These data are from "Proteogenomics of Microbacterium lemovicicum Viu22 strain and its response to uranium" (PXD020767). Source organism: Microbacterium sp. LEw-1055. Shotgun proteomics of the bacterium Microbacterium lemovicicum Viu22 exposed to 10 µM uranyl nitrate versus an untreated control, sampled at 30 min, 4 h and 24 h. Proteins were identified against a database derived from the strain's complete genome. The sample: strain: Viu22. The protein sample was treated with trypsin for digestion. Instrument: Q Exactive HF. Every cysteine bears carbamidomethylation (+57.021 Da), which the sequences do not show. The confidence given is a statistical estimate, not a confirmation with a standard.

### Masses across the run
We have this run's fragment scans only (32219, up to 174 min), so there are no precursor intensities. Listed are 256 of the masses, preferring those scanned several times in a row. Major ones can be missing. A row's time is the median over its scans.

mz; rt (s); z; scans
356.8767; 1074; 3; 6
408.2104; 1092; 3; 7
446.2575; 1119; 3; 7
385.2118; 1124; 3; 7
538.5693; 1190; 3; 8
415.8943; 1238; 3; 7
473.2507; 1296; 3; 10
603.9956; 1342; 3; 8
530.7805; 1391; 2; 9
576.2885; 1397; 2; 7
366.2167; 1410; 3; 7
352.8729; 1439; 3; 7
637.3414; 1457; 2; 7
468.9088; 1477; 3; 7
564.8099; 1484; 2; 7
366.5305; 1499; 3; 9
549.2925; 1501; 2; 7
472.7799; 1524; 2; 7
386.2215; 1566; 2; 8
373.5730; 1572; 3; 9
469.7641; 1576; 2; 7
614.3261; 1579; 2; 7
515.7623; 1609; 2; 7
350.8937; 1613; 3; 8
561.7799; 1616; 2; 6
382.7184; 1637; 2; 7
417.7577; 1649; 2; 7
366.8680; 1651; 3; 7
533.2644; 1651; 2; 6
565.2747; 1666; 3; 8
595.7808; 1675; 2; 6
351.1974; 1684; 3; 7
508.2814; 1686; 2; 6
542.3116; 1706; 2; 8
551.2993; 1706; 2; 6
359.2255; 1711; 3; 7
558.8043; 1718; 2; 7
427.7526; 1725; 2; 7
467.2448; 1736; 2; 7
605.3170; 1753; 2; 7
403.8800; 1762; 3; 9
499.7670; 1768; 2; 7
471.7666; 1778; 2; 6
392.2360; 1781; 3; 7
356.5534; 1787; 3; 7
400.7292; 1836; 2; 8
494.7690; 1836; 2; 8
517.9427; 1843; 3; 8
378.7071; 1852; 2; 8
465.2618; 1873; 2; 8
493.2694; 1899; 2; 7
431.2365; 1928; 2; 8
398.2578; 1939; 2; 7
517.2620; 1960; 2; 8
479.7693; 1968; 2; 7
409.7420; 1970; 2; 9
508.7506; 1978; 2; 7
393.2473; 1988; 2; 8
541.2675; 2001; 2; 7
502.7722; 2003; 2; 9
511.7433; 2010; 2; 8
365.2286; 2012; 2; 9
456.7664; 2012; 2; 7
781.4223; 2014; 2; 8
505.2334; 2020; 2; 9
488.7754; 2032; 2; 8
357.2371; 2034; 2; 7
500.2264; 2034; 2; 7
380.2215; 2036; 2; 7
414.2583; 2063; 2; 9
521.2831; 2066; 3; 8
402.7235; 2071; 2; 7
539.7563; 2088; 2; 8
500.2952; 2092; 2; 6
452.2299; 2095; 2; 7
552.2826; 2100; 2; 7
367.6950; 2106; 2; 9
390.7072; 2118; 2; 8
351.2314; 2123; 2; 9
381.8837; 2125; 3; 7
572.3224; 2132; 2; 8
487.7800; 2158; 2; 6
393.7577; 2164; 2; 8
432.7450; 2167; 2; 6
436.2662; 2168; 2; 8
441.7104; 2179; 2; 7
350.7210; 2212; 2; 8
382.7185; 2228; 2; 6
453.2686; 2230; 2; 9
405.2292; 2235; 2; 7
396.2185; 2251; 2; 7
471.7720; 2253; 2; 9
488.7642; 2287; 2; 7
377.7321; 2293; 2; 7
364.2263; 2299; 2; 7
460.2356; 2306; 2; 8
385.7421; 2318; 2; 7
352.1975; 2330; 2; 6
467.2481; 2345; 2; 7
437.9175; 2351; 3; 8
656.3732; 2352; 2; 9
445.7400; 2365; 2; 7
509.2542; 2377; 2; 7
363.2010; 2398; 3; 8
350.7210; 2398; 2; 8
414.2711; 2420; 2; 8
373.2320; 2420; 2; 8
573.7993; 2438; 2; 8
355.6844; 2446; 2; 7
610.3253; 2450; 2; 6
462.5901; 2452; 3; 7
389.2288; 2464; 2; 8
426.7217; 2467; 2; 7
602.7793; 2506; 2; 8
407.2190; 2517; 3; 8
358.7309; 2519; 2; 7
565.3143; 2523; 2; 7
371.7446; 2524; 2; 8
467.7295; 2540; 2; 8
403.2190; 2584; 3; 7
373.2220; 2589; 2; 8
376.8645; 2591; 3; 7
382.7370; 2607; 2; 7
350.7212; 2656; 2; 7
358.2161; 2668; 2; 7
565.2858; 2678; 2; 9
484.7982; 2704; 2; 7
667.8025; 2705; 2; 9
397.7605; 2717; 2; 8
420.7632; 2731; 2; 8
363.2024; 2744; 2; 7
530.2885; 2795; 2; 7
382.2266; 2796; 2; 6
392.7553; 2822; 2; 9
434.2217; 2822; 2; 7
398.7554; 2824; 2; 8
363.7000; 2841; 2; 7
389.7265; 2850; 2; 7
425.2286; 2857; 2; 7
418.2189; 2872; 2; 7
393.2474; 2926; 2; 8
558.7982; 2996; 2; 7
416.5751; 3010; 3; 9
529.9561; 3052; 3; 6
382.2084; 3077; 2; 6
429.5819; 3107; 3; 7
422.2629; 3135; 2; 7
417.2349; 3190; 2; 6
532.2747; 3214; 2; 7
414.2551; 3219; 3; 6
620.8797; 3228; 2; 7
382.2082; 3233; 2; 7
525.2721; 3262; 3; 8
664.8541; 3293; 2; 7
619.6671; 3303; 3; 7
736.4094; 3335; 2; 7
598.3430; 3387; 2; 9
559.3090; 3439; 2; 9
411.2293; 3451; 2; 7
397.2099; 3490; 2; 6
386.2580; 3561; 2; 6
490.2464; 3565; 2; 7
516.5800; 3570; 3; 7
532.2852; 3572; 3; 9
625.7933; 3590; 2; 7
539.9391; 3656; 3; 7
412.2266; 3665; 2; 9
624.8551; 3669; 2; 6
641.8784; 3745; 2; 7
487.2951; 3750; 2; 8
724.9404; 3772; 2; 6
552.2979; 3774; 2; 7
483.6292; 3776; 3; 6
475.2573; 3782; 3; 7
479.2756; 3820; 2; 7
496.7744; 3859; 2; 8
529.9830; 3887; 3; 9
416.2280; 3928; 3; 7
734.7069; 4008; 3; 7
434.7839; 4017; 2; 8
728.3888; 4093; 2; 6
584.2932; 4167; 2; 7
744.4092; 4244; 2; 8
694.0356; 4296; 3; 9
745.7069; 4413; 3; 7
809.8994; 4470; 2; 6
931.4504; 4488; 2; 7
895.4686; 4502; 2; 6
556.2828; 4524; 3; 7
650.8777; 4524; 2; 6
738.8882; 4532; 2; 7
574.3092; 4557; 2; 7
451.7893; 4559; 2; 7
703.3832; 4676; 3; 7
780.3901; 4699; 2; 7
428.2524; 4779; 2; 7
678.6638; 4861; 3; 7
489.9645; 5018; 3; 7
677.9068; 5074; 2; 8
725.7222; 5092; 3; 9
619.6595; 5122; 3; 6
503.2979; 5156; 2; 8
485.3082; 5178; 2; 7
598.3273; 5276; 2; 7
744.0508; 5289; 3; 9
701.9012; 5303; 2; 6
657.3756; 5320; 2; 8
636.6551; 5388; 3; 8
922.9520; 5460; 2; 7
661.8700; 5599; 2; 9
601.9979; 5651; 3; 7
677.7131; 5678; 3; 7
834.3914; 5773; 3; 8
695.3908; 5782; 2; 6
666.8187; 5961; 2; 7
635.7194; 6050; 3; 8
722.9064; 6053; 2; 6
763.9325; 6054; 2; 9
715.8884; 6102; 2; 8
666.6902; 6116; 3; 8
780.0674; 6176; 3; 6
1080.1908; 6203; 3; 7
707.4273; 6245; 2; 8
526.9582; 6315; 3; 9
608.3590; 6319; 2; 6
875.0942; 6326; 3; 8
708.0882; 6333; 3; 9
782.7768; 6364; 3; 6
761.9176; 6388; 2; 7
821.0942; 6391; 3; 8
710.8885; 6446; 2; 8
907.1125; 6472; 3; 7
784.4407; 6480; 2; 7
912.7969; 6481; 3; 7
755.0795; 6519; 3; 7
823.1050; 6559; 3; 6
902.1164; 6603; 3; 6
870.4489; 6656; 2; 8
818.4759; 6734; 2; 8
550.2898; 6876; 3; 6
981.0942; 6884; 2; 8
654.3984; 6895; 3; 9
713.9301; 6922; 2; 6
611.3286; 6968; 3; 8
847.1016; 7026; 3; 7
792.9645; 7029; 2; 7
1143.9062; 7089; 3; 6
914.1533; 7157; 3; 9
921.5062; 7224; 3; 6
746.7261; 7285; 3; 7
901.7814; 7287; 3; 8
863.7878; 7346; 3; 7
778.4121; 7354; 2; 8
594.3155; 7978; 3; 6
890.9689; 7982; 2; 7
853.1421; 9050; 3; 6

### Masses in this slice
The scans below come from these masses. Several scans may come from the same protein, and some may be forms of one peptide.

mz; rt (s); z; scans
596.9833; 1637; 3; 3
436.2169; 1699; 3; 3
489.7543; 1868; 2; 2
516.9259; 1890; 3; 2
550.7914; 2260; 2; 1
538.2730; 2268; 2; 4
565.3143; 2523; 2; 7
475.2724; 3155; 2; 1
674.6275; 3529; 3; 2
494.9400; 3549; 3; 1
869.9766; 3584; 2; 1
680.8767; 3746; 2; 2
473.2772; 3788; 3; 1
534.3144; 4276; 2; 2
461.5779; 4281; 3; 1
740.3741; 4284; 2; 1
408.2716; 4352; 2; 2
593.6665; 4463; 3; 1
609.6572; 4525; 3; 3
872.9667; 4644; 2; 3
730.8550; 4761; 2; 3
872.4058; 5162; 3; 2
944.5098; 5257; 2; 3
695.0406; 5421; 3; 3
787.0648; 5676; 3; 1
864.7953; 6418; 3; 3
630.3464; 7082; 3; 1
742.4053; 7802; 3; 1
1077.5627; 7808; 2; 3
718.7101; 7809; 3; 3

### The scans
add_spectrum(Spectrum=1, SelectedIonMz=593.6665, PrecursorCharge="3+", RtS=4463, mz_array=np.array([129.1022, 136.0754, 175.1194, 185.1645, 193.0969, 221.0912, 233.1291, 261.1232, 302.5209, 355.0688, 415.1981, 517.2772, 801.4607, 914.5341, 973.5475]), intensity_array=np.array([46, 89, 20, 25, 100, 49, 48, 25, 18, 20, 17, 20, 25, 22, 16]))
Call: GYVPYATILGVKPGSTR
Posterior probability: 0.90
Interpreted peaks:
136.0754  immonium Y
175.1194  y(1)
193.0969  a(2)
221.0912  b(2)
233.1291  internal PY-CO
261.1232  internal PY
517.2772  y(5)
801.4607  y(8)
914.5341  y(9)

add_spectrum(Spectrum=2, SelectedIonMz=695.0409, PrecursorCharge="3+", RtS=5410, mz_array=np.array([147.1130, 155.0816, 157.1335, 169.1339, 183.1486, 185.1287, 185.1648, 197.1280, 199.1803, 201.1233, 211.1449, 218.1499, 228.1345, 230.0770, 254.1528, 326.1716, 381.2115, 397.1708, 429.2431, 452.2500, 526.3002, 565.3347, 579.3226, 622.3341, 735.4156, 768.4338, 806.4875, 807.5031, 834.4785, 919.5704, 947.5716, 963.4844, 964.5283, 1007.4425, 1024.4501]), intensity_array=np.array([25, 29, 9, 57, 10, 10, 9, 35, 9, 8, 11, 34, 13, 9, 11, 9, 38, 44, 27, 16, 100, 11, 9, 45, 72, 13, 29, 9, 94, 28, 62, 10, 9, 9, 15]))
Call: VGPPSDPLAEVGPVIEPPQGK
Posterior probability: 0.90
Interpreted peaks:
147.1130  y(1)
254.1528  b(3)
326.1716  internal DPL
397.1708  internal PPSD
429.2431  y(4)
526.3002  y(5)
768.4338  y(7)
963.4844  b(10)
964.5283  y(9)
Probably co-isolated: GVPRPDLVLLNDDDLAYAK, 3+, precursor 695.37. Ions: y(2) 218.1499, y(3) 381.2115, y(4) 452.2500, y(5) 565.3347, b(6) 622.3341, b(7) 735.4156, b(9) 947.5716

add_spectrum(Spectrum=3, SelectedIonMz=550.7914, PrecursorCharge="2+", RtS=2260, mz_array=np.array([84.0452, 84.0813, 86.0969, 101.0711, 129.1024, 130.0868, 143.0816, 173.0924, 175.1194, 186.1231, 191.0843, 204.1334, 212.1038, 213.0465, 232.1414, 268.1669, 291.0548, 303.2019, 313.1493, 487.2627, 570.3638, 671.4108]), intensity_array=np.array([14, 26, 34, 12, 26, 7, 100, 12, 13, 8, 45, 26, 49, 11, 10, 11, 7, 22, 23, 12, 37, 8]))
Call: SMPNTPAVVGK
Posterior probability: 0.90
Interpreted peaks:
84.0813  immonium K-NH3
129.1024  y(1)-H2O
130.0868  y(1)-NH3
186.1231  y(2)-H2O
191.0843  a(2)
204.1334  y(2)
268.1669  internal PAV
303.2019  y(3)
313.1493  internal PNT
570.3638  y(6)
671.4108  y(7)

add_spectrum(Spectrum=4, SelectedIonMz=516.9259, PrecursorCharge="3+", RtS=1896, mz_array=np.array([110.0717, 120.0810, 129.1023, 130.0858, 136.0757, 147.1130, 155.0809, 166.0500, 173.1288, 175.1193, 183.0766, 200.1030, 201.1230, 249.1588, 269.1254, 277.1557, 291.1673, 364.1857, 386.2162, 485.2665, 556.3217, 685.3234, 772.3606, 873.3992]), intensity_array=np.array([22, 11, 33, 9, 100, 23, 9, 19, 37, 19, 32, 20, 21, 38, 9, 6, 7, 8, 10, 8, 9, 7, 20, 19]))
Call: AQSIYITSAEGHSGK
Posterior probability: 0.90
Interpreted peaks:
110.0717  immonium H
129.1023  y(1)-H2O
130.0858  y(1)-NH3
136.0757  immonium Y
147.1130  y(1)
173.1288  internal SI-CO
183.0766  b(2)-NH3
200.1030  b(2)
201.1230  internal SI
249.1588  internal IY-CO
269.1254  b(3)-H2O
277.1557  internal IY
291.1673  y(3)
364.1857  internal SIY
685.3234  y(7)
772.3606  y(8)
873.3992  y(9)

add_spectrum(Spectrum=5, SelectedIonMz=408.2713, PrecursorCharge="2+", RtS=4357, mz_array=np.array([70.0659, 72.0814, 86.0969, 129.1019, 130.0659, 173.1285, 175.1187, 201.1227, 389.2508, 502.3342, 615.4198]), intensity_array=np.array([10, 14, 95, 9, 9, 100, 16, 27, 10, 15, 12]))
Call: SLLLTLR
Posterior probability: 0.99
Interpreted peaks:
86.0969  immonium L/I
173.1285  a(2)
175.1187  y(1)
201.1227  b(2)
389.2508  y(3)
502.3342  y(4)
615.4198  y(5)

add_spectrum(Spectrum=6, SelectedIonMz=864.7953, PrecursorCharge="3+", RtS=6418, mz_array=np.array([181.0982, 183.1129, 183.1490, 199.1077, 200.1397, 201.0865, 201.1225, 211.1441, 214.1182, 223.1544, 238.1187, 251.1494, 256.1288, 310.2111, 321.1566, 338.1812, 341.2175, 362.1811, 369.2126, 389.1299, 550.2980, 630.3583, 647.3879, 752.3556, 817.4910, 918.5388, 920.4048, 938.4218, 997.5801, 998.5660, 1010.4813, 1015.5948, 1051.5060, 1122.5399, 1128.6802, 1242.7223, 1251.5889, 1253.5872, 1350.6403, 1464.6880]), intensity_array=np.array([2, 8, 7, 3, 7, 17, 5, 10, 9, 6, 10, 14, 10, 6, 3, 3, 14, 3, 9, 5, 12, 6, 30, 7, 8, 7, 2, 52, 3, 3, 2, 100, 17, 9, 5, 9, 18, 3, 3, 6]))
Call: HLEGISDADIAEVNIPTGIPLVYR
Posterior probability: 0.99
Interpreted peaks:
181.0982  internal PT-H2O
183.1129  internal IS-H2O
183.1490  internal IP-CO
199.1077  internal PT
201.0865  internal AE
201.1225  internal IS
211.1441  internal IP
214.1182  internal VN
223.1544  a(2)
238.1187  internal PTG-H2O
251.1494  b(2)
256.1288  internal PTG
310.2111  internal PLV
321.1566  y(2)-NH3
338.1812  y(2)
362.1811  b(3)-H2O
369.2126  internal IPTG
389.1299  internal SDAD
550.2980  b(5)
630.3583  y(5)-NH3
647.3879  y(5)
752.3556  b(7)
817.4910  y(7)
918.5388  y(8)
920.4048  b(9)-H2O
938.4218  b(9)
997.5801  y(9)-H2O
998.5660  y(9)-NH3
1015.5948  y(9)
1051.5060  b(10)
1122.5399  b(11)
1128.6802  y(10)
1242.7223  y(11)
1251.5889  b(12)
1350.6403  b(13)
1464.6880  b(14)

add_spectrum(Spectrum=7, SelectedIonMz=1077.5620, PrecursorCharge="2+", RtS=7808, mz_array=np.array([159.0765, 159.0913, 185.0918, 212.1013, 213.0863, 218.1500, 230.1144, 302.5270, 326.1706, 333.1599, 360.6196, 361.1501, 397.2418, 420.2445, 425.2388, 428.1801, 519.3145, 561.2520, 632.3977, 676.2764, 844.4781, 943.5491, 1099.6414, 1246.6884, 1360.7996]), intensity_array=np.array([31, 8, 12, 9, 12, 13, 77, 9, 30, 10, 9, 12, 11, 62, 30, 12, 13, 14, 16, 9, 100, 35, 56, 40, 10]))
Call: TGAMFASELFGVVPDLVTTAK
Posterior probability: 0.99
Interpreted peaks:
159.0765  b(2)
185.0918  internal PD-CO
212.1013  b(3)-H2O
213.0863  internal PD
218.1500  y(2)
230.1144  b(3)
326.1706  internal PDL
333.1599  a(4)
361.1501  b(4)
420.2445  y(4)
425.2388  internal VPDL
519.3145  y(5)
561.2520  b(6)-H2O
632.3977  y(6)
844.4781  y(8)
943.5491  y(9)
1099.6414  y(11)
1246.6884  y(12)

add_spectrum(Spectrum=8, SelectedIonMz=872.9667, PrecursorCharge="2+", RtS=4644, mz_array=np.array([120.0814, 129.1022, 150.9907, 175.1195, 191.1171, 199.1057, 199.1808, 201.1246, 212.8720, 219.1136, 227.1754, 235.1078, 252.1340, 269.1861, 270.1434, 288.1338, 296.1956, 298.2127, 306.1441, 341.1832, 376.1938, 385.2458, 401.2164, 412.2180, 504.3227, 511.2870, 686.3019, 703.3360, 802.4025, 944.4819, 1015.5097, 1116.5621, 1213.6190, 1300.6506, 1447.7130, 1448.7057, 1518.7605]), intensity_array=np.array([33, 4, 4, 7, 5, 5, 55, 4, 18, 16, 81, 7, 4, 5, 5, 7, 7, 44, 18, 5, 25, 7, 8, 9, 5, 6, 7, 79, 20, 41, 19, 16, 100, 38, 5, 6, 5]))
Call: LLAFSPTAAAVPTEGGSR
Posterior probability: 0.99
Interpreted peaks:
120.0814  immonium F
175.1195  y(1)
191.1171  internal AF-CO
199.1057  internal PT
199.1808  a(2)
219.1136  internal AF
227.1754  b(2)
235.1078  internal FS
252.1340  internal PTA-H2O
270.1434  internal PTA
288.1338  internal AFS-H2O
298.2127  b(3)
306.1441  internal AFS
341.1832  internal PTAA
376.1938  y(4)
412.2180  internal PTAAA
511.2870  internal PTAAAV
686.3019  y(7)-NH3
703.3360  y(7)
802.4025  y(8)
944.4819  y(10)
1015.5097  y(11)
1116.5621  y(12)
1213.6190  y(13)
1300.6506  y(14)
1447.7130  y(15)
1448.7057  y(15) isotope
1518.7605  y(16)

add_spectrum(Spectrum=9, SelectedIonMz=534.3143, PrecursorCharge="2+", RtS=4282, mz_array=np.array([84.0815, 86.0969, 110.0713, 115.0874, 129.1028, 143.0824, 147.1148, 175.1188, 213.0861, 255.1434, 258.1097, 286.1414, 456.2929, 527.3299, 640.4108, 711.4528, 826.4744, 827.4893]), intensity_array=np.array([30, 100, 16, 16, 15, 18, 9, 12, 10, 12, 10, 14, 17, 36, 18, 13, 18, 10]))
Call: AAVDALAALPR
Posterior probability: 0.99
Interpreted peaks:
86.0969  immonium L/I
115.0874  a(2)
143.0824  b(2)
175.1188  y(1)
255.1434  y(2)-NH3
286.1414  internal AVD
456.2929  y(4)
527.3299  y(5)
640.4108  y(6)
711.4528  y(7)
826.4744  y(8)

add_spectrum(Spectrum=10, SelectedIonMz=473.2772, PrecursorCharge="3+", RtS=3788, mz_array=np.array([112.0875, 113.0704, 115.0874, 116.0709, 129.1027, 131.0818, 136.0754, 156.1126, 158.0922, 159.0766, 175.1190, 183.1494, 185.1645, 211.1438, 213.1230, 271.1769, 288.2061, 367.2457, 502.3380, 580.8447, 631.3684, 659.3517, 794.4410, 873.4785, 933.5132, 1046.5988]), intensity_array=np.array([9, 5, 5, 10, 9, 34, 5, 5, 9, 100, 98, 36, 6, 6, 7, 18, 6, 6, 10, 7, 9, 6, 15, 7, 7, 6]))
Call: TGVPIRYETILR
Posterior probability: 0.99
Interpreted peaks:
112.0875  immonium R-NH3
131.0818  a(2)
136.0754  immonium Y
158.0922  y(1)-NH3
159.0766  b(2)
175.1190  y(1)
183.1494  internal PI-CO
211.1438  internal PI
271.1769  y(2)-NH3
288.2061  y(2)
367.2457  internal PIR
502.3380  y(4)
580.8447  y(9)^2+
631.3684  y(5)
659.3517  internal PIRYE
794.4410  y(6)
933.5132  y(7)-NH3
1046.5988  y(8)-NH3

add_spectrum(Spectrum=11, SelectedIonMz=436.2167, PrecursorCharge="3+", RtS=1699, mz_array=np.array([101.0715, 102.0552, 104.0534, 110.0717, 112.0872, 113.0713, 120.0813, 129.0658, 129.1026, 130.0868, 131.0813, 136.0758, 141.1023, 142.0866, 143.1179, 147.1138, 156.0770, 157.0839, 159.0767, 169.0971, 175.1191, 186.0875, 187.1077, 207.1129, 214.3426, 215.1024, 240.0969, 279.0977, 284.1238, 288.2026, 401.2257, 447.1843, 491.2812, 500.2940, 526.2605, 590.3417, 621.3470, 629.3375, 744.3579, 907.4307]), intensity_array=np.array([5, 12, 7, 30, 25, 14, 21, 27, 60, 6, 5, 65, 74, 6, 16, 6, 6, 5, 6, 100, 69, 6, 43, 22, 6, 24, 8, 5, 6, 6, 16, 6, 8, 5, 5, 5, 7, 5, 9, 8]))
Call: not identified

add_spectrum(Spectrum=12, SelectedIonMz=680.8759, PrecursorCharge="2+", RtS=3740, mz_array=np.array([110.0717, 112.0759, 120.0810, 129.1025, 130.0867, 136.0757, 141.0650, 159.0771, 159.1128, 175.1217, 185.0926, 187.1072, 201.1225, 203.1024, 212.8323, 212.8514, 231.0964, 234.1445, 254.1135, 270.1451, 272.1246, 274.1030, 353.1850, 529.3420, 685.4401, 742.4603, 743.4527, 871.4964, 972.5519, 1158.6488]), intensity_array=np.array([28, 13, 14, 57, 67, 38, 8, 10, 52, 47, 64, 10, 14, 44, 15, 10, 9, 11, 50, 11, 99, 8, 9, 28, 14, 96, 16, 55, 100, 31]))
Call: TTSVTEGGVAAVLR
Posterior probability: 0.99
Interpreted peaks:
159.1128  internal SV-CO
175.1217  y(1)
185.0926  b(2)-H2O
187.1072  internal SV
201.1225  internal VT
203.1024  b(2)
231.0964  internal TE
272.1246  b(3)-H2O
529.3420  y(5)
685.4401  y(7)
742.4603  y(8)
871.4964  y(9)
972.5519  y(10)
1158.6488  y(12)

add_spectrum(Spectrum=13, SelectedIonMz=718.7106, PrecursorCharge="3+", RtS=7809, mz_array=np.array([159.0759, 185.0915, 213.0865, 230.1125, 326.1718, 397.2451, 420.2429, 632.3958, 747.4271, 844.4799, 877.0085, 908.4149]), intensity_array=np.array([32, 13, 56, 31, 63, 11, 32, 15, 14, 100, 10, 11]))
The same neutral mass as scan 7, at another charge and at about the same time. The peaks in common include that scan's b(2), b(3), y(4), y(6) and y(8).
Call: TGAMFASELFGVVPDLVTTAK
Posterior probability: 0.90
Interpreted peaks:
159.0759  b(2)
185.0915  internal PD-CO
213.0865  internal PD
230.1125  b(3)
326.1718  internal PDL
420.2429  y(4)
632.3958  y(6)
747.4271  y(7)
844.4799  y(8)
908.4149  b(9)

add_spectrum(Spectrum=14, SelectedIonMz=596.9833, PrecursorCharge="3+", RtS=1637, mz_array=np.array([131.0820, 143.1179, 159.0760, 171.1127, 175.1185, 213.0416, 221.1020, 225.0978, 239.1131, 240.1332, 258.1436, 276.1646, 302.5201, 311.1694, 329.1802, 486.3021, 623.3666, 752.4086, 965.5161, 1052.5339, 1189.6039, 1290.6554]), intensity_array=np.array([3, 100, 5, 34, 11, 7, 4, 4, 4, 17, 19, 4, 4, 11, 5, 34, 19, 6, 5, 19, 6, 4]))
Call: AVSAVATHSNVEHPLTR
Posterior probability: 0.99
Interpreted peaks:
131.0820  internal SA-CO
143.1179  a(2)
159.0760  internal SA
171.1127  b(2)
175.1185  y(1)
221.1020  internal TH-H2O
225.0978  internal HS
239.1131  internal TH
240.1332  b(3)-H2O
258.1436  b(3)
276.1646  y(2)
311.1694  b(4)-H2O
329.1802  b(4)
486.3021  y(4)
623.3666  y(5)
752.4086  y(6)
965.5161  y(8)
1052.5339  y(9)
1189.6039  y(10)
1290.6554  y(11)

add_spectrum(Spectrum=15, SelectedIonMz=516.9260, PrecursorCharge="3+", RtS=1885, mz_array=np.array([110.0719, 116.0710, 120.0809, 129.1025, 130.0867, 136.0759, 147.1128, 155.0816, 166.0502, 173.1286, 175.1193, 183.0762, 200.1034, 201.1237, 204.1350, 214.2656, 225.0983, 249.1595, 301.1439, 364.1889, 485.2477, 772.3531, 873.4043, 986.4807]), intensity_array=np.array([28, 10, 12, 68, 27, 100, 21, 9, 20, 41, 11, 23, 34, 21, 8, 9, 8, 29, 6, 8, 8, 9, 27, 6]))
The same precursor as scan 4 and at about the same time. Shared peaks include that scan's b(2), y(1), y(8) and y(9).
Call: AQSIYITSAEGHSGK
Posterior probability: 0.99
Interpreted peaks:
110.0719  immonium H
129.1025  y(1)-H2O
130.0867  y(1)-NH3
136.0759  immonium Y
147.1128  y(1)
173.1286  internal SI-CO
183.0762  b(2)-NH3
200.1034  b(2)
201.1237  internal SI
204.1350  y(2)
225.0983  internal HS
364.1889  internal SIY
485.2477  y(5)
772.3531  y(8)
873.4043  y(9)
986.4807  y(10)

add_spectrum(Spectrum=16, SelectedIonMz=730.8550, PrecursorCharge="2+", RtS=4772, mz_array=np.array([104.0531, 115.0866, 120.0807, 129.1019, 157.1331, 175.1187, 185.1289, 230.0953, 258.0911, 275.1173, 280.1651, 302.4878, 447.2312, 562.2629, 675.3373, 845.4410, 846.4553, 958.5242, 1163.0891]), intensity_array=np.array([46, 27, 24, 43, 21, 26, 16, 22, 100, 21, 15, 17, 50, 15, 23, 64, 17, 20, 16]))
Call: GGMPCIGILDSGGAR
Posterior probability: 0.90
Interpreted peaks:
104.0531  immonium M
175.1187  y(1)
230.0953  internal PC-CO
258.0911  internal PC
447.2312  y(5)
562.2629  y(6)
675.3373  y(7)
845.4410  y(9)
958.5242  y(10)

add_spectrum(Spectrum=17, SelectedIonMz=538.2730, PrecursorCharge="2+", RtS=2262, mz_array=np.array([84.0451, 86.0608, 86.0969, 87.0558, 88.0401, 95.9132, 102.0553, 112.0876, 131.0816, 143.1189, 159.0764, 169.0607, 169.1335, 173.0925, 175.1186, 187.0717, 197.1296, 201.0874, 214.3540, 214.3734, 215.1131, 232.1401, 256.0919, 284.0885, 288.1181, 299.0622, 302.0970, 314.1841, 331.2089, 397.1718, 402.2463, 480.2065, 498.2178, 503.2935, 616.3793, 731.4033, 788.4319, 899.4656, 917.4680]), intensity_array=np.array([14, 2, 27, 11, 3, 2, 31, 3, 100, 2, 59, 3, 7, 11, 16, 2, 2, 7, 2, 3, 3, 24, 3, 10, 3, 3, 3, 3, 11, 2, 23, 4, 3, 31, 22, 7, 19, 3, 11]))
Call: SAEGDLTAVGR
Posterior probability: 0.99
Interpreted peaks:
84.0451  immonium E-H2O
86.0969  immonium L/I
88.0401  immonium D
102.0553  immonium E
112.0876  immonium R-NH3
131.0816  a(2)
159.0764  b(2)
169.0607  internal EG-H2O
173.0925  internal TA
175.1186  y(1)
187.0717  internal EG
201.0874  internal AE
215.1131  y(2)-NH3
232.1401  y(2)
284.0885  internal EGD-H2O
288.1181  b(3)
302.0970  internal EGD
314.1841  y(3)-NH3
331.2089  y(3)
402.2463  y(4)
503.2935  y(5)
616.3793  y(6)
731.4033  y(7)
788.4319  y(8)
899.4656  y(9)-H2O
917.4680  y(9)

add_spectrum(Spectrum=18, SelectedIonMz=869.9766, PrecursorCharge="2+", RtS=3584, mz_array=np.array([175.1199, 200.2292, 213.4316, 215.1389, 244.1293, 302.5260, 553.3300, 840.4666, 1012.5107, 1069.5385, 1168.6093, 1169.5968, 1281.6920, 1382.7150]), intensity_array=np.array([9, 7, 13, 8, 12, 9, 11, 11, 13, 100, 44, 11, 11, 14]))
Call: VGSITLVGGDTAATHLAR
Posterior probability: 0.90
Interpreted peaks:
175.1199  y(1)
215.1389  internal IT
244.1293  b(3)
553.3300  b(6)-H2O
840.4666  y(8)
1012.5107  y(10)
1069.5385  y(11)
1168.6093  y(12)
1281.6920  y(13)

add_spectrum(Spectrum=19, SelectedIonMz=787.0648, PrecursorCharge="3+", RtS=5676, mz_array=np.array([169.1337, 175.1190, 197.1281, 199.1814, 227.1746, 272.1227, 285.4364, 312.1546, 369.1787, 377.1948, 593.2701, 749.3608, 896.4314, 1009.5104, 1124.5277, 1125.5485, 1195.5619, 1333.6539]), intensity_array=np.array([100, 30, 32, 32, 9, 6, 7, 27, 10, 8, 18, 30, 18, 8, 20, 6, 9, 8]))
Call: LLPVDGISSGSHADLFGVSEAMR at M+1
Posterior probability: 0.90
Interpreted peaks:
169.1337  internal PV-CO
175.1190  y(1)
197.1281  internal PV
199.1814  a(2)
227.1746  b(2)
272.1227  internal VDG
312.1546  internal PVD
369.1787  internal PVDG
377.1948  y(3)
593.2701  y(5)
749.3608  y(7)
896.4314  y(8)
1009.5104  y(9)
1124.5277  y(10)
1195.5619  y(11)

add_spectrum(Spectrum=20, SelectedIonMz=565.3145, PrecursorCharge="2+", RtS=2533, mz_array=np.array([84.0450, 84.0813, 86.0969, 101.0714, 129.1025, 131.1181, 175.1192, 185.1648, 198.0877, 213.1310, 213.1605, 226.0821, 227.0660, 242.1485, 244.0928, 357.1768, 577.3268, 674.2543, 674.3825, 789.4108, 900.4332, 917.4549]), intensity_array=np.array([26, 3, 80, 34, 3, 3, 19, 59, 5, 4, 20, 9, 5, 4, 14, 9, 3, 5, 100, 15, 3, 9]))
Call: VLQDPSTTLR
Posterior probability: 0.99
Interpreted peaks:
84.0450  immonium Q-NH3
86.0969  immonium L/I
101.0714  immonium Q
175.1192  y(1)
185.1648  a(2)
213.1605  b(2)
242.1485  internal LQ
244.0928  internal QD
357.1768  internal LQD
577.3268  y(5)
674.3825  y(6)
789.4108  y(7)
900.4332  y(8)-NH3
917.4549  y(8)

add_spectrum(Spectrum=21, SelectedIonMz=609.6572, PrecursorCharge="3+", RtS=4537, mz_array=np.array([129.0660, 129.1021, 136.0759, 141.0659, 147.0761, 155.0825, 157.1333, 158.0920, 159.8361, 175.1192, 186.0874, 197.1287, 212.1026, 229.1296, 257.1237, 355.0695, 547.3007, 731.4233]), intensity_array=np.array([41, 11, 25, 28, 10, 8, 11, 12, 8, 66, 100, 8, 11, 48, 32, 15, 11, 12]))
Call: AGGALSGVRPDDLAAVAMR
Posterior probability: 0.90
Interpreted peaks:
129.0660  b(2)
158.0920  a(3)
175.1192  y(1)
186.0874  b(3)
229.1296  a(4)
257.1237  b(4)
547.3007  y(5)
731.4233  y(7)

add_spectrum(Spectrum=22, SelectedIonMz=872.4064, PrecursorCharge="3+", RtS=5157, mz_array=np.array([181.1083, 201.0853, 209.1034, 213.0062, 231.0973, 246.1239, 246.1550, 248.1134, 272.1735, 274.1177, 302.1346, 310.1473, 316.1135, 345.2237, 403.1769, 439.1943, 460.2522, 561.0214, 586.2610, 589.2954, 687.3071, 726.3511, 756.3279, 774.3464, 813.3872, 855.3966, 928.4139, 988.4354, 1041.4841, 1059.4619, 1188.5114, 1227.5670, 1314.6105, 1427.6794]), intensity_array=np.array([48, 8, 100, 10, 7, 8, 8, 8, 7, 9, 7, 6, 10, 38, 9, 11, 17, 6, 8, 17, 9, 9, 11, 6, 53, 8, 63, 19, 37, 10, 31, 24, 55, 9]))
Call: HATEFTSVDAEISWIDSHEDVAR
Posterior probability: 0.99
Interpreted peaks:
181.1083  a(2)
201.0853  internal AE
209.1034  b(2)
231.0973  internal TE
246.1239  internal SW-CO
246.1550  y(2)
274.1177  internal SW
302.1346  internal ATE
310.1473  b(3)
316.1135  internal DAE
345.2237  y(3)
439.1943  b(4)
460.2522  y(4)
586.2610  b(5)
589.2954  y(5)
687.3071  b(6)
726.3511  y(6)
756.3279  b(7)-H2O
774.3464  b(7)
813.3872  y(7)
855.3966  b(8)-H2O
928.4139  y(8)
988.4354  b(9)
1041.4841  y(9)
1059.4619  b(10)
1188.5114  b(11)
1227.5670  y(10)
1314.6105  y(11)
1427.6794  y(12)

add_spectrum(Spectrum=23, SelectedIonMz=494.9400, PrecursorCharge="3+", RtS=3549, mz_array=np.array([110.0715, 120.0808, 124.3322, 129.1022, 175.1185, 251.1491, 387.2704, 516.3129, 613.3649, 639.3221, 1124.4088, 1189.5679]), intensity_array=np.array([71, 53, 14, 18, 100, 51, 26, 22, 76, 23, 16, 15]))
Call: LHGTFTVNPELVR
Posterior probability: 0.90
Interpreted peaks:
110.0715  immonium H
120.0808  immonium F
175.1185  y(1)
251.1491  b(2)
387.2704  y(3)
516.3129  y(4)
613.3649  y(5)
639.3221  b(6)-H2O

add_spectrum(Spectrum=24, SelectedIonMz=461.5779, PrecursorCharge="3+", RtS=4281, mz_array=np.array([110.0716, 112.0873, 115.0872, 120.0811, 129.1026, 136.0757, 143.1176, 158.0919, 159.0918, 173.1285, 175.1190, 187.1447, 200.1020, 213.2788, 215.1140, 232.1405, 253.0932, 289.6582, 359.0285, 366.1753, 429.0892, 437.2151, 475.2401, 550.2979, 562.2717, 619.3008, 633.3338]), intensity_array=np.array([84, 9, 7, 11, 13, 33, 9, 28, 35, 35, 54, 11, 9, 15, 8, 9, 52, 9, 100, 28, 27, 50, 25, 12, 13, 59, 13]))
Call: HDIALTLGSGWGR
Posterior probability: 0.99
Interpreted peaks:
110.0716  immonium H
112.0873  immonium R-NH3
158.0919  y(1)-NH3
159.0918  immonium W
175.1190  y(1)
215.1140  y(2)-NH3
232.1405  y(2)
253.0932  b(2)
366.1753  b(3)
437.2151  b(4)
475.2401  y(4)
550.2979  b(5)
562.2717  y(5)
619.3008  y(6)
633.3338  b(6)-H2O

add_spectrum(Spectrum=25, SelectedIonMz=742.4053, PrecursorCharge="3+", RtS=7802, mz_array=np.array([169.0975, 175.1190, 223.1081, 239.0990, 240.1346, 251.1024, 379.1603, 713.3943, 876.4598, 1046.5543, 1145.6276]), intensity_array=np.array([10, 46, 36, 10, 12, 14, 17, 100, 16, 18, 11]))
Call: SYQIAQYLIVGLYPAALADR
Posterior probability: 0.90
Interpreted peaks:
169.0975  internal PA
175.1190  y(1)
223.1081  a(2)
240.1346  internal PAA
251.1024  b(2)
379.1603  b(3)
713.3943  y(7)
876.4598  y(8)
1046.5543  y(10)
1145.6276  y(11)

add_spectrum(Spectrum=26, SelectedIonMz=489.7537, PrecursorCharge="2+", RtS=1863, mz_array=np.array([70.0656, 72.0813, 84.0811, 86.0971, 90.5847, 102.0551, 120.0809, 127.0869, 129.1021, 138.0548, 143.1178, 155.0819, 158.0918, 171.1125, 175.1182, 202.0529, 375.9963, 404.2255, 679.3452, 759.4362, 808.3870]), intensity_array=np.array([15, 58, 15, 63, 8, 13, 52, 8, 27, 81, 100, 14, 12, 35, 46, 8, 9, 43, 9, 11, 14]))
Call: AVEGFAGTAR
Posterior probability: 0.90
Interpreted peaks:
72.0813  immonium V
102.0551  immonium E
120.0809  immonium F
143.1178  a(2)
158.0918  y(1)-NH3
171.1125  b(2)
175.1182  y(1)
404.2255  y(4)
679.3452  y(7)
808.3870  y(8)

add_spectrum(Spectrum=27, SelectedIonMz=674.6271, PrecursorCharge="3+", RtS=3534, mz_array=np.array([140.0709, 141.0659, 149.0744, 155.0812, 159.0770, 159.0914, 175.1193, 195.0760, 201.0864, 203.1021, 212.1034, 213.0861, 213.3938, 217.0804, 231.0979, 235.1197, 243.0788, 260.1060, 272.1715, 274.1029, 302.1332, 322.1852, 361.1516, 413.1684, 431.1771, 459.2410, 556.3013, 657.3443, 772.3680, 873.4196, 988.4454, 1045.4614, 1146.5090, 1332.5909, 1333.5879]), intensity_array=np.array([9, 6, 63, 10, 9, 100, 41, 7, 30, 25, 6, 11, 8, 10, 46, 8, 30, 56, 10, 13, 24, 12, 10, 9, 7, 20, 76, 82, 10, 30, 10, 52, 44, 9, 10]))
Call: MQTEAEWTGDTDTPHFR
Posterior probability: 0.99
Interpreted peaks:
141.0659  internal TG-H2O
159.0770  internal TG
159.0914  immonium W
175.1193  y(1)
201.0864  internal EA
203.1021  internal TE-CO
213.0861  internal TE-H2O
217.0804  internal DT
231.0979  internal TE
235.1197  internal PH
243.0788  b(2)-NH3
260.1060  b(2)
274.1029  internal TGD
302.1332  internal TEA
322.1852  y(2)
361.1516  b(3)
431.1771  internal TEAE
459.2410  y(3)
556.3013  y(4)
657.3443  y(5)
772.3680  y(6)
873.4196  y(7)
988.4454  y(8)
1045.4614  y(9)
1146.5090  y(10)
1332.5909  y(11)
1333.5879  y(11) isotope

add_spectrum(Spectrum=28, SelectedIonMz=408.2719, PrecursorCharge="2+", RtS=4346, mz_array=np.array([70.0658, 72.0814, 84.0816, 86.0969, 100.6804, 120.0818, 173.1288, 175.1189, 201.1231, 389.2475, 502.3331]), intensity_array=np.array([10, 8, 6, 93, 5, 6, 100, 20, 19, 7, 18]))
Same precursor as scan 5 and at about the same time. The peaks in common include scan 5's b(2), y(1), y(3) and y(4).
Call: SLLLTLR
Posterior probability: 0.98
Interpreted peaks:
86.0969  immonium L/I
173.1288  a(2)
175.1189  y(1)
201.1231  b(2)
389.2475  y(3)
502.3331  y(4)

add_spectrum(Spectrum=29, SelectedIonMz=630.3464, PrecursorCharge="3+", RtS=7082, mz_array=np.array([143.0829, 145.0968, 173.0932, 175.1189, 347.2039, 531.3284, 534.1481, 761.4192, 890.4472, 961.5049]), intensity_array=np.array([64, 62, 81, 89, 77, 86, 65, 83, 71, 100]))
Call: ATTAALLAAAAAETEALTAR at M+2
Posterior probability: 0.90
Interpreted peaks:
143.0829  internal AA
145.0968  a(2)
173.0932  b(2)
175.1189  y(1)
347.2039  y(3)
531.3284  y(5)
761.4192  y(7)
890.4472  y(8)
961.5049  y(9)

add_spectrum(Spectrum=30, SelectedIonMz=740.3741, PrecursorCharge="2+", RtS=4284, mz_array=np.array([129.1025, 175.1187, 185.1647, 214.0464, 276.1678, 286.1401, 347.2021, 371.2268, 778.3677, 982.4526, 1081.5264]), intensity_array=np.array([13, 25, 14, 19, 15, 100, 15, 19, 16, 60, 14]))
Call: LGDLVGFTGSADTAR
Posterior probability: 0.90
Interpreted peaks:
175.1187  y(1)
286.1401  b(3)
347.2021  y(3)
778.3677  y(8)
982.4526  y(10)
1081.5264  y(11)

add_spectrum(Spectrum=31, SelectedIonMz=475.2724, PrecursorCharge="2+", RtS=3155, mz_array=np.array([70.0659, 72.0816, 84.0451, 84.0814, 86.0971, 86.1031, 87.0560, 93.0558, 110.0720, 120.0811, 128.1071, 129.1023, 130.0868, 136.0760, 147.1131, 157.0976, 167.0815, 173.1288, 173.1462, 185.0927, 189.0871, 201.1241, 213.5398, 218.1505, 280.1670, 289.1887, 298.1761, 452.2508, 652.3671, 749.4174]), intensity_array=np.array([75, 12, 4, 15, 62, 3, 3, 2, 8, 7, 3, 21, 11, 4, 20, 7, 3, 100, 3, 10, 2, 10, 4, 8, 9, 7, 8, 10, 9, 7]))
Call: SLPSLYAAK
Posterior probability: 0.99
Interpreted peaks:
70.0659  immonium P
84.0814  immonium K-NH3
86.0971  immonium L/I
129.1023  y(1)-H2O
130.0868  y(1)-NH3
136.0760  immonium Y
147.1131  y(1)
157.0976  internal PS-CO
167.0815  internal PS-H2O
173.1288  a(2)
185.0927  internal PS
201.1241  b(2)
218.1505  y(2)
280.1670  b(3)-H2O
289.1887  y(3)
298.1761  b(3)
452.2508  y(4)
652.3671  y(6)
749.4174  y(7)

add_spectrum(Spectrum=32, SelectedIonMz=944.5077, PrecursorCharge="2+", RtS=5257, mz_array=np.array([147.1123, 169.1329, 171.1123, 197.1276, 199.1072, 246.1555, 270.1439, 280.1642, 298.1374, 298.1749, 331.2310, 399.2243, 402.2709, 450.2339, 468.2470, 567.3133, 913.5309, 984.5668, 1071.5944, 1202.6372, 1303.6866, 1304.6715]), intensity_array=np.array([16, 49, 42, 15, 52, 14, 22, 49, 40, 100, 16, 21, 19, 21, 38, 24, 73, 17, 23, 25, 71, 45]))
Call: TPVTSVTMSAPAETIAALK
Posterior probability: 0.99
Interpreted peaks:
147.1123  y(1)
169.1329  internal PV-CO
171.1123  a(2)
197.1276  internal PV
199.1072  b(2)
280.1642  b(3)-H2O
298.1374  internal PAE
298.1749  b(3)
331.2310  y(3)
399.2243  b(4)
402.2709  y(4)
468.2470  b(5)-H2O
567.3133  b(6)-H2O
913.5309  y(9)
984.5668  y(10)
1071.5944  y(11)
1202.6372  y(12)
1303.6866  y(13)

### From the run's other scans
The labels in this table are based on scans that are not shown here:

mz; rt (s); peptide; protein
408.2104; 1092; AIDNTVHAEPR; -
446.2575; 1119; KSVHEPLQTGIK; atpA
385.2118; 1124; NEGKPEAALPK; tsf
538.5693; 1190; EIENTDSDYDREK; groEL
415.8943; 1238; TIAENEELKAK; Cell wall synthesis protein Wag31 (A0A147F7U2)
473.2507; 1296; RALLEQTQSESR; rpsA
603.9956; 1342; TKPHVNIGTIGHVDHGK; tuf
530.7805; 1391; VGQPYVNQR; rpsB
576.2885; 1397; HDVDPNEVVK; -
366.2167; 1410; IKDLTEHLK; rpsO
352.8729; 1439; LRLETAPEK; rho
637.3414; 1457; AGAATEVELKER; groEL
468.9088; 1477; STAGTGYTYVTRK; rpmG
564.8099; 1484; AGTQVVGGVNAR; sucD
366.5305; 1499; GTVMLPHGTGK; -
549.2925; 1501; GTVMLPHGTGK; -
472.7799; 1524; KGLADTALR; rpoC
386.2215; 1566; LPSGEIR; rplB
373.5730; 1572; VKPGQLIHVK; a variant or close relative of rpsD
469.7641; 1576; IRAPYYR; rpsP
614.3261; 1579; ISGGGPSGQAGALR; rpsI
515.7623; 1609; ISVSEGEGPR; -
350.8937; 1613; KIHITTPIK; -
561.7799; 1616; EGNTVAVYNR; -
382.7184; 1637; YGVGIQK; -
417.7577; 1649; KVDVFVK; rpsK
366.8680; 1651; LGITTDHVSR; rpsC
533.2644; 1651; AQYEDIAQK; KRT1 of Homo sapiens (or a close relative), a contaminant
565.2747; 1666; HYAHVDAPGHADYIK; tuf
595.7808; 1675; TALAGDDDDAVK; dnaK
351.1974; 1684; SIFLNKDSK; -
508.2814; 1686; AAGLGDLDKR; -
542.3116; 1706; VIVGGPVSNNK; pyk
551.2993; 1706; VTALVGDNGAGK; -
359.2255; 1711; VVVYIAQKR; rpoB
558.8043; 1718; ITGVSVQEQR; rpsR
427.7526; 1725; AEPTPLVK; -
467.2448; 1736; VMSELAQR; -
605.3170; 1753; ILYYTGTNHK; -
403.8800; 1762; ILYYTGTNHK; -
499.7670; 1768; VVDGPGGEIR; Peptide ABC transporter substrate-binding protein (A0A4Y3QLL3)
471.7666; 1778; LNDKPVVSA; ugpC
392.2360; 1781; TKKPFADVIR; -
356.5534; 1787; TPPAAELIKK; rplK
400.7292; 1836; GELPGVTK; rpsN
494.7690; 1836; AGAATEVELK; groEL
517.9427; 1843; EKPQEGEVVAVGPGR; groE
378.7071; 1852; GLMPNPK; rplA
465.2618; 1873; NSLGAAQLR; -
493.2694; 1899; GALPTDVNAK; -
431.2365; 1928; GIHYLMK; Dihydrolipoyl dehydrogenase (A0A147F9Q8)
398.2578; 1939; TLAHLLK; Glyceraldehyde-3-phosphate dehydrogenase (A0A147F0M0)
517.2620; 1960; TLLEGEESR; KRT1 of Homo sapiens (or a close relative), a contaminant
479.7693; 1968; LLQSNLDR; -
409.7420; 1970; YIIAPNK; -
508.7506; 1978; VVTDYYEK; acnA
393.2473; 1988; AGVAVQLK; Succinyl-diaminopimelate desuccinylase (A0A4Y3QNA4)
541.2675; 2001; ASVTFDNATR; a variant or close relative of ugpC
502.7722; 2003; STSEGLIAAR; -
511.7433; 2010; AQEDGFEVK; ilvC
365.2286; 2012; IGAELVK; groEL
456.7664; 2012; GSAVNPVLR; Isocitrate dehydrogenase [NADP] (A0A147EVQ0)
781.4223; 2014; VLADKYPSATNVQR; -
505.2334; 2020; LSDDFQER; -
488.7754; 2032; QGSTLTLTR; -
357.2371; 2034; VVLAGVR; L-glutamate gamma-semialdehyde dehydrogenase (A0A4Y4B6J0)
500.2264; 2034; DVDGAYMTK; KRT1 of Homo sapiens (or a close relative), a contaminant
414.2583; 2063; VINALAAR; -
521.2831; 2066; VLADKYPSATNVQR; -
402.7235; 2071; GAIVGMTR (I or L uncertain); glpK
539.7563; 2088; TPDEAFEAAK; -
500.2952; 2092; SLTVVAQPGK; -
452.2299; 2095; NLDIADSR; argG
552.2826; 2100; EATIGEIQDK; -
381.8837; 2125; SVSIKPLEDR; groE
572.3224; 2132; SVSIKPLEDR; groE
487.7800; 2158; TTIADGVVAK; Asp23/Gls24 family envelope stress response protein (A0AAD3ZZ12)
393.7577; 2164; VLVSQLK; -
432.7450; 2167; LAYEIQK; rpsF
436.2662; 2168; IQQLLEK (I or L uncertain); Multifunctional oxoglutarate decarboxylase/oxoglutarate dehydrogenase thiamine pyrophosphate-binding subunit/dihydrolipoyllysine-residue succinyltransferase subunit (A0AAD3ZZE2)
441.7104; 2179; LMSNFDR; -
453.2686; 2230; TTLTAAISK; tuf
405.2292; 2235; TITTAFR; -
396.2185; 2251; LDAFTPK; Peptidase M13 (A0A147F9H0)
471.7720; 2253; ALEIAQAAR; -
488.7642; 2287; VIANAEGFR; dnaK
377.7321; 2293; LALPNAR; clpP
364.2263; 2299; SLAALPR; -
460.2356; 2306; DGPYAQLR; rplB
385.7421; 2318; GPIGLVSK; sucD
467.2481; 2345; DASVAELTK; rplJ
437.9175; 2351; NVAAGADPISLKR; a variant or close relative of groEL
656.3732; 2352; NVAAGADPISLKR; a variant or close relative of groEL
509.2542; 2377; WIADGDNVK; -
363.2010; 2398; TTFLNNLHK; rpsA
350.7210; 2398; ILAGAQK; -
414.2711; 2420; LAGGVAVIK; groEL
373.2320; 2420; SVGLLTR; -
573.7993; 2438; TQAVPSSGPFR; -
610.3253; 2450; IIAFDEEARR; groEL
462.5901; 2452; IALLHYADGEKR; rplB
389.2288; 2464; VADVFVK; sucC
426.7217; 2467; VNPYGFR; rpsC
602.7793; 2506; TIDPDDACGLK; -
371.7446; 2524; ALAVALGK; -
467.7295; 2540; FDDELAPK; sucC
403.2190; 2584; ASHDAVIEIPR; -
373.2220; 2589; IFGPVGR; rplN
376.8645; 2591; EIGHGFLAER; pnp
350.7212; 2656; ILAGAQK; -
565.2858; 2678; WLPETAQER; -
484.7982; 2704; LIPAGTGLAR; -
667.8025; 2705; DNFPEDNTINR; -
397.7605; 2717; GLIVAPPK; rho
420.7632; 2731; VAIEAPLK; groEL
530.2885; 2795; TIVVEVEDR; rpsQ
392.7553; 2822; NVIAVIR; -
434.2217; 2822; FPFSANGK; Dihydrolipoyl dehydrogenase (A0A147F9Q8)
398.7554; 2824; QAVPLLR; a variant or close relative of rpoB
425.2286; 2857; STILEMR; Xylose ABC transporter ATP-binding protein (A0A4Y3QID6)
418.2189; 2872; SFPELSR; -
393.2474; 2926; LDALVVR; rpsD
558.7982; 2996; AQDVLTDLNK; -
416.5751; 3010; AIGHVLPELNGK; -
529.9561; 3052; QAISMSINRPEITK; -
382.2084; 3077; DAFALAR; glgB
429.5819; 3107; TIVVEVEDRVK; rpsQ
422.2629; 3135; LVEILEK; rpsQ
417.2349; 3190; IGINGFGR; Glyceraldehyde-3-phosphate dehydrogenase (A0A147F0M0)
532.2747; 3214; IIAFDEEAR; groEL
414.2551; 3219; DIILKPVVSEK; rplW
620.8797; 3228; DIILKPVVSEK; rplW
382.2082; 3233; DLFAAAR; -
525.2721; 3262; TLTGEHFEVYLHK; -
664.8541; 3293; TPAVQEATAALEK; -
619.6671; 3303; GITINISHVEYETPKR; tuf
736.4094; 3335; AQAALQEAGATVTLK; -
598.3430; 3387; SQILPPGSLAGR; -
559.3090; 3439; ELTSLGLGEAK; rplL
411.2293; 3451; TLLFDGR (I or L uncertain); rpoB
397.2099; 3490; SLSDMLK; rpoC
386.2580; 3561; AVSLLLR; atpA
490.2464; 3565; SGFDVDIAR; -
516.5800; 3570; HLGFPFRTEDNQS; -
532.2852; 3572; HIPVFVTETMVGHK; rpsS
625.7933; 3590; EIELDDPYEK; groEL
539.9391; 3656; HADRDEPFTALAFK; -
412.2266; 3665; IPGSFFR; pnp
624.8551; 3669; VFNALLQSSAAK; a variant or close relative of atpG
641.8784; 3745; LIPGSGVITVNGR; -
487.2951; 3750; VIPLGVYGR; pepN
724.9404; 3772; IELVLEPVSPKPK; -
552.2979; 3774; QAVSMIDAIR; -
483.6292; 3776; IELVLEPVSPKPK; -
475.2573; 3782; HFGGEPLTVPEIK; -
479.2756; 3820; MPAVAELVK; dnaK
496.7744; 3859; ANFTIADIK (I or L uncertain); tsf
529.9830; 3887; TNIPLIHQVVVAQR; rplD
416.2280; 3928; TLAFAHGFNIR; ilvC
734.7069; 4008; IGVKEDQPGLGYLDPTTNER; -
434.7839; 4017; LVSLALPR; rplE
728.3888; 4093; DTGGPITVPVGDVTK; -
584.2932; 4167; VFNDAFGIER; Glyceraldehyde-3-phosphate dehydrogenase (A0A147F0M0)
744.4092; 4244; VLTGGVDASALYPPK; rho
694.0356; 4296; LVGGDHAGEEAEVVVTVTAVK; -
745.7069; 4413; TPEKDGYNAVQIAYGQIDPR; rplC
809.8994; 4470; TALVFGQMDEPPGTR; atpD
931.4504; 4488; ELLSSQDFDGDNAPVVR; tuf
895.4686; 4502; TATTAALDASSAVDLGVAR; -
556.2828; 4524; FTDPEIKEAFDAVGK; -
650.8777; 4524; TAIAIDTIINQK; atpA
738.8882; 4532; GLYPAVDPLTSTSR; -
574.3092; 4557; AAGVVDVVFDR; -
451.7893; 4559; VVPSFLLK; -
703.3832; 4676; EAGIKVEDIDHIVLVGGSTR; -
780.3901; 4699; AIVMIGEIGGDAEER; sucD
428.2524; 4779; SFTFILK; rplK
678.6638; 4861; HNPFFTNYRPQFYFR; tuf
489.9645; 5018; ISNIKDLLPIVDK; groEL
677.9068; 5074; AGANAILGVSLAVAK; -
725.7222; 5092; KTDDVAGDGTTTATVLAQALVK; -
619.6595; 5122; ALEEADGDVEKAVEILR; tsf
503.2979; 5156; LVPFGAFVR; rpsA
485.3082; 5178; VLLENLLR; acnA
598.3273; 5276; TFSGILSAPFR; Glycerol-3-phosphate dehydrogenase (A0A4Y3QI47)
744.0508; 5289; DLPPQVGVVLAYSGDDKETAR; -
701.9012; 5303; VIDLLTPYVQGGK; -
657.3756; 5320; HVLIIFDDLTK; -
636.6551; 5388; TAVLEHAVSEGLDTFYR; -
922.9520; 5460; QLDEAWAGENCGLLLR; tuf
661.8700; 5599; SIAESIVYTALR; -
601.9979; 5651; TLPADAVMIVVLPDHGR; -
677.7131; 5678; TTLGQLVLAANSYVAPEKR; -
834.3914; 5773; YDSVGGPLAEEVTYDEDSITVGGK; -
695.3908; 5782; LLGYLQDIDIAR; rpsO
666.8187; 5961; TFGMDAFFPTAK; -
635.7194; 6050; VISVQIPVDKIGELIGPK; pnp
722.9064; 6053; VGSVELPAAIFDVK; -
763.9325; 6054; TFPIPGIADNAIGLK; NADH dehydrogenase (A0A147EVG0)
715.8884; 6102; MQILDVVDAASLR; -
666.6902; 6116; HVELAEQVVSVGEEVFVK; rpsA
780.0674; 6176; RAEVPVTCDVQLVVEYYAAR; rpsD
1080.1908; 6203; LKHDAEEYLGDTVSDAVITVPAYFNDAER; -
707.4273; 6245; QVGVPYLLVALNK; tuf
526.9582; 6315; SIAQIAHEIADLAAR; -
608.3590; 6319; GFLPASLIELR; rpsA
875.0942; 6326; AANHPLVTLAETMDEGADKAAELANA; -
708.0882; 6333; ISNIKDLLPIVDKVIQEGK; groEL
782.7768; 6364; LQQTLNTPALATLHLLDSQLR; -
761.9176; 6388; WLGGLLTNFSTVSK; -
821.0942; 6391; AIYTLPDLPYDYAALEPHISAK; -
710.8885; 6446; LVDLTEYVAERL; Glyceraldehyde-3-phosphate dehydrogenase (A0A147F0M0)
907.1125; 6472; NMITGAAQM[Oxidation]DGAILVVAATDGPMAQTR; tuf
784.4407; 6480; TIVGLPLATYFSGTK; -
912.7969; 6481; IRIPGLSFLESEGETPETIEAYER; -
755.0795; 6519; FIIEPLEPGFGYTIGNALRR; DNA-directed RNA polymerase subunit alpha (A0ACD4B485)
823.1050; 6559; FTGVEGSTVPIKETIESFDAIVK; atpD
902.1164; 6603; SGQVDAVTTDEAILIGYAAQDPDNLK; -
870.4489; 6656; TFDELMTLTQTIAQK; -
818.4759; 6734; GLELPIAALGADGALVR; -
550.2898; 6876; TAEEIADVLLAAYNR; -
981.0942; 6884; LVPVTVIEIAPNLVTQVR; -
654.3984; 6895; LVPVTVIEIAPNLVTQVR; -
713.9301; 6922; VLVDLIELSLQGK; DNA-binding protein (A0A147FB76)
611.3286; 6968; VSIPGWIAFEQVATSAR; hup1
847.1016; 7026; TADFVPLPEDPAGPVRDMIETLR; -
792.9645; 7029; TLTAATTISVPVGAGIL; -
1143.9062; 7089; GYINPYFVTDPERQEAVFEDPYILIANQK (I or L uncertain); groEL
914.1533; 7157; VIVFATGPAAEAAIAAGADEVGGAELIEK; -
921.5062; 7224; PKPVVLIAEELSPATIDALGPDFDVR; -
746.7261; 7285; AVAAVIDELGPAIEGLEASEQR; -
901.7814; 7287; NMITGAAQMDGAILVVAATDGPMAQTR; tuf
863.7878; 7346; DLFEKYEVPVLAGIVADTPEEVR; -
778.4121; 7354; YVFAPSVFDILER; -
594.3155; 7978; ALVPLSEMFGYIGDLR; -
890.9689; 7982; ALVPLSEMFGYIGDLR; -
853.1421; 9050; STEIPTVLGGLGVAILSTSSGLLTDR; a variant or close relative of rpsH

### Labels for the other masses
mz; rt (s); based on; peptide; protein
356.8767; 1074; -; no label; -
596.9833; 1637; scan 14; AVSAVATHSNVEHPLTR; -
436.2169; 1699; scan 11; no label; -
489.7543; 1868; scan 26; AVEGFAGTAR; -
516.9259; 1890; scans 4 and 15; AQSIYITSAEGHSGK; -
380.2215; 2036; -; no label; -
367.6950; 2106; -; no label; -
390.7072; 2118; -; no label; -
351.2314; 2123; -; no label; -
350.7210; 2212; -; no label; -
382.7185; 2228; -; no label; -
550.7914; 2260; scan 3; SMPNTPAVVGK; -
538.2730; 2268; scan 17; SAEGDLTAVGR; -
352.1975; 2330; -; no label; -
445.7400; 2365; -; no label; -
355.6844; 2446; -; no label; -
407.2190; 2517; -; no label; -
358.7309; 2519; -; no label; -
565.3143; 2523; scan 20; VLQDPSTTLR; -
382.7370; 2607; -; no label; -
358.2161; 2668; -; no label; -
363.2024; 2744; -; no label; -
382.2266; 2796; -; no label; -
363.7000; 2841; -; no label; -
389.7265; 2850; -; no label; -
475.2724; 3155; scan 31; SLPSLYAAK; -
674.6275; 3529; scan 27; MQTEAEWTGDTDTPHFR; -
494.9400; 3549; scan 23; LHGTFTVNPELVR; -
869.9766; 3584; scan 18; VGSITLVGGDTAATHLAR; -
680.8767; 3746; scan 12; TTSVTEGGVAAVLR; -
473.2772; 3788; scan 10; TGVPIRYETILR; -
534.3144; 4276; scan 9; AAVDALAALPR; -
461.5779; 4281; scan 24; HDIALTLGSGWGR; -
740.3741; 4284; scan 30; LGDLVGFTGSADTAR; -
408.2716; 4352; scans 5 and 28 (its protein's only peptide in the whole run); SLLLTLR; AAA family ATPase (A0A2T7WE01) (rests on one peptide)
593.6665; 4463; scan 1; GYVPYATILGVKPGSTR; -
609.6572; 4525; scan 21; AGGALSGVRPDDLAAVAMR; -
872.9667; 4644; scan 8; LLAFSPTAAAVPTEGGSR; -
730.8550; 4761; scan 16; GGMPCIGILDSGGAR; Acyl-CoA carboxylase subunit beta (A0AAJ5VDB9)
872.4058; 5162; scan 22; HATEFTSVDAEISWIDSHEDVAR; -
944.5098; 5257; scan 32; TPVTSVTMSAPAETIAALK; -
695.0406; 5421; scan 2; VGPPSDPLAEVGPVIEPPQGK; -
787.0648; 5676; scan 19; LLPVDGISSGSHADLFGVSEAMR at M+1; -
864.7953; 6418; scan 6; HLEGISDADIAEVNIPTGIPLVYR; -
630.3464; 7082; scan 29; ATTAALLAAAAAETEALTAR at M+2; -
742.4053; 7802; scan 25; SYQIAQYLIVGLYPAALADR; -
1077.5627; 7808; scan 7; TGAMFASELFGVVPDLVTTAK; -
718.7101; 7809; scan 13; TGAMFASELFGVVPDLVTTAK; -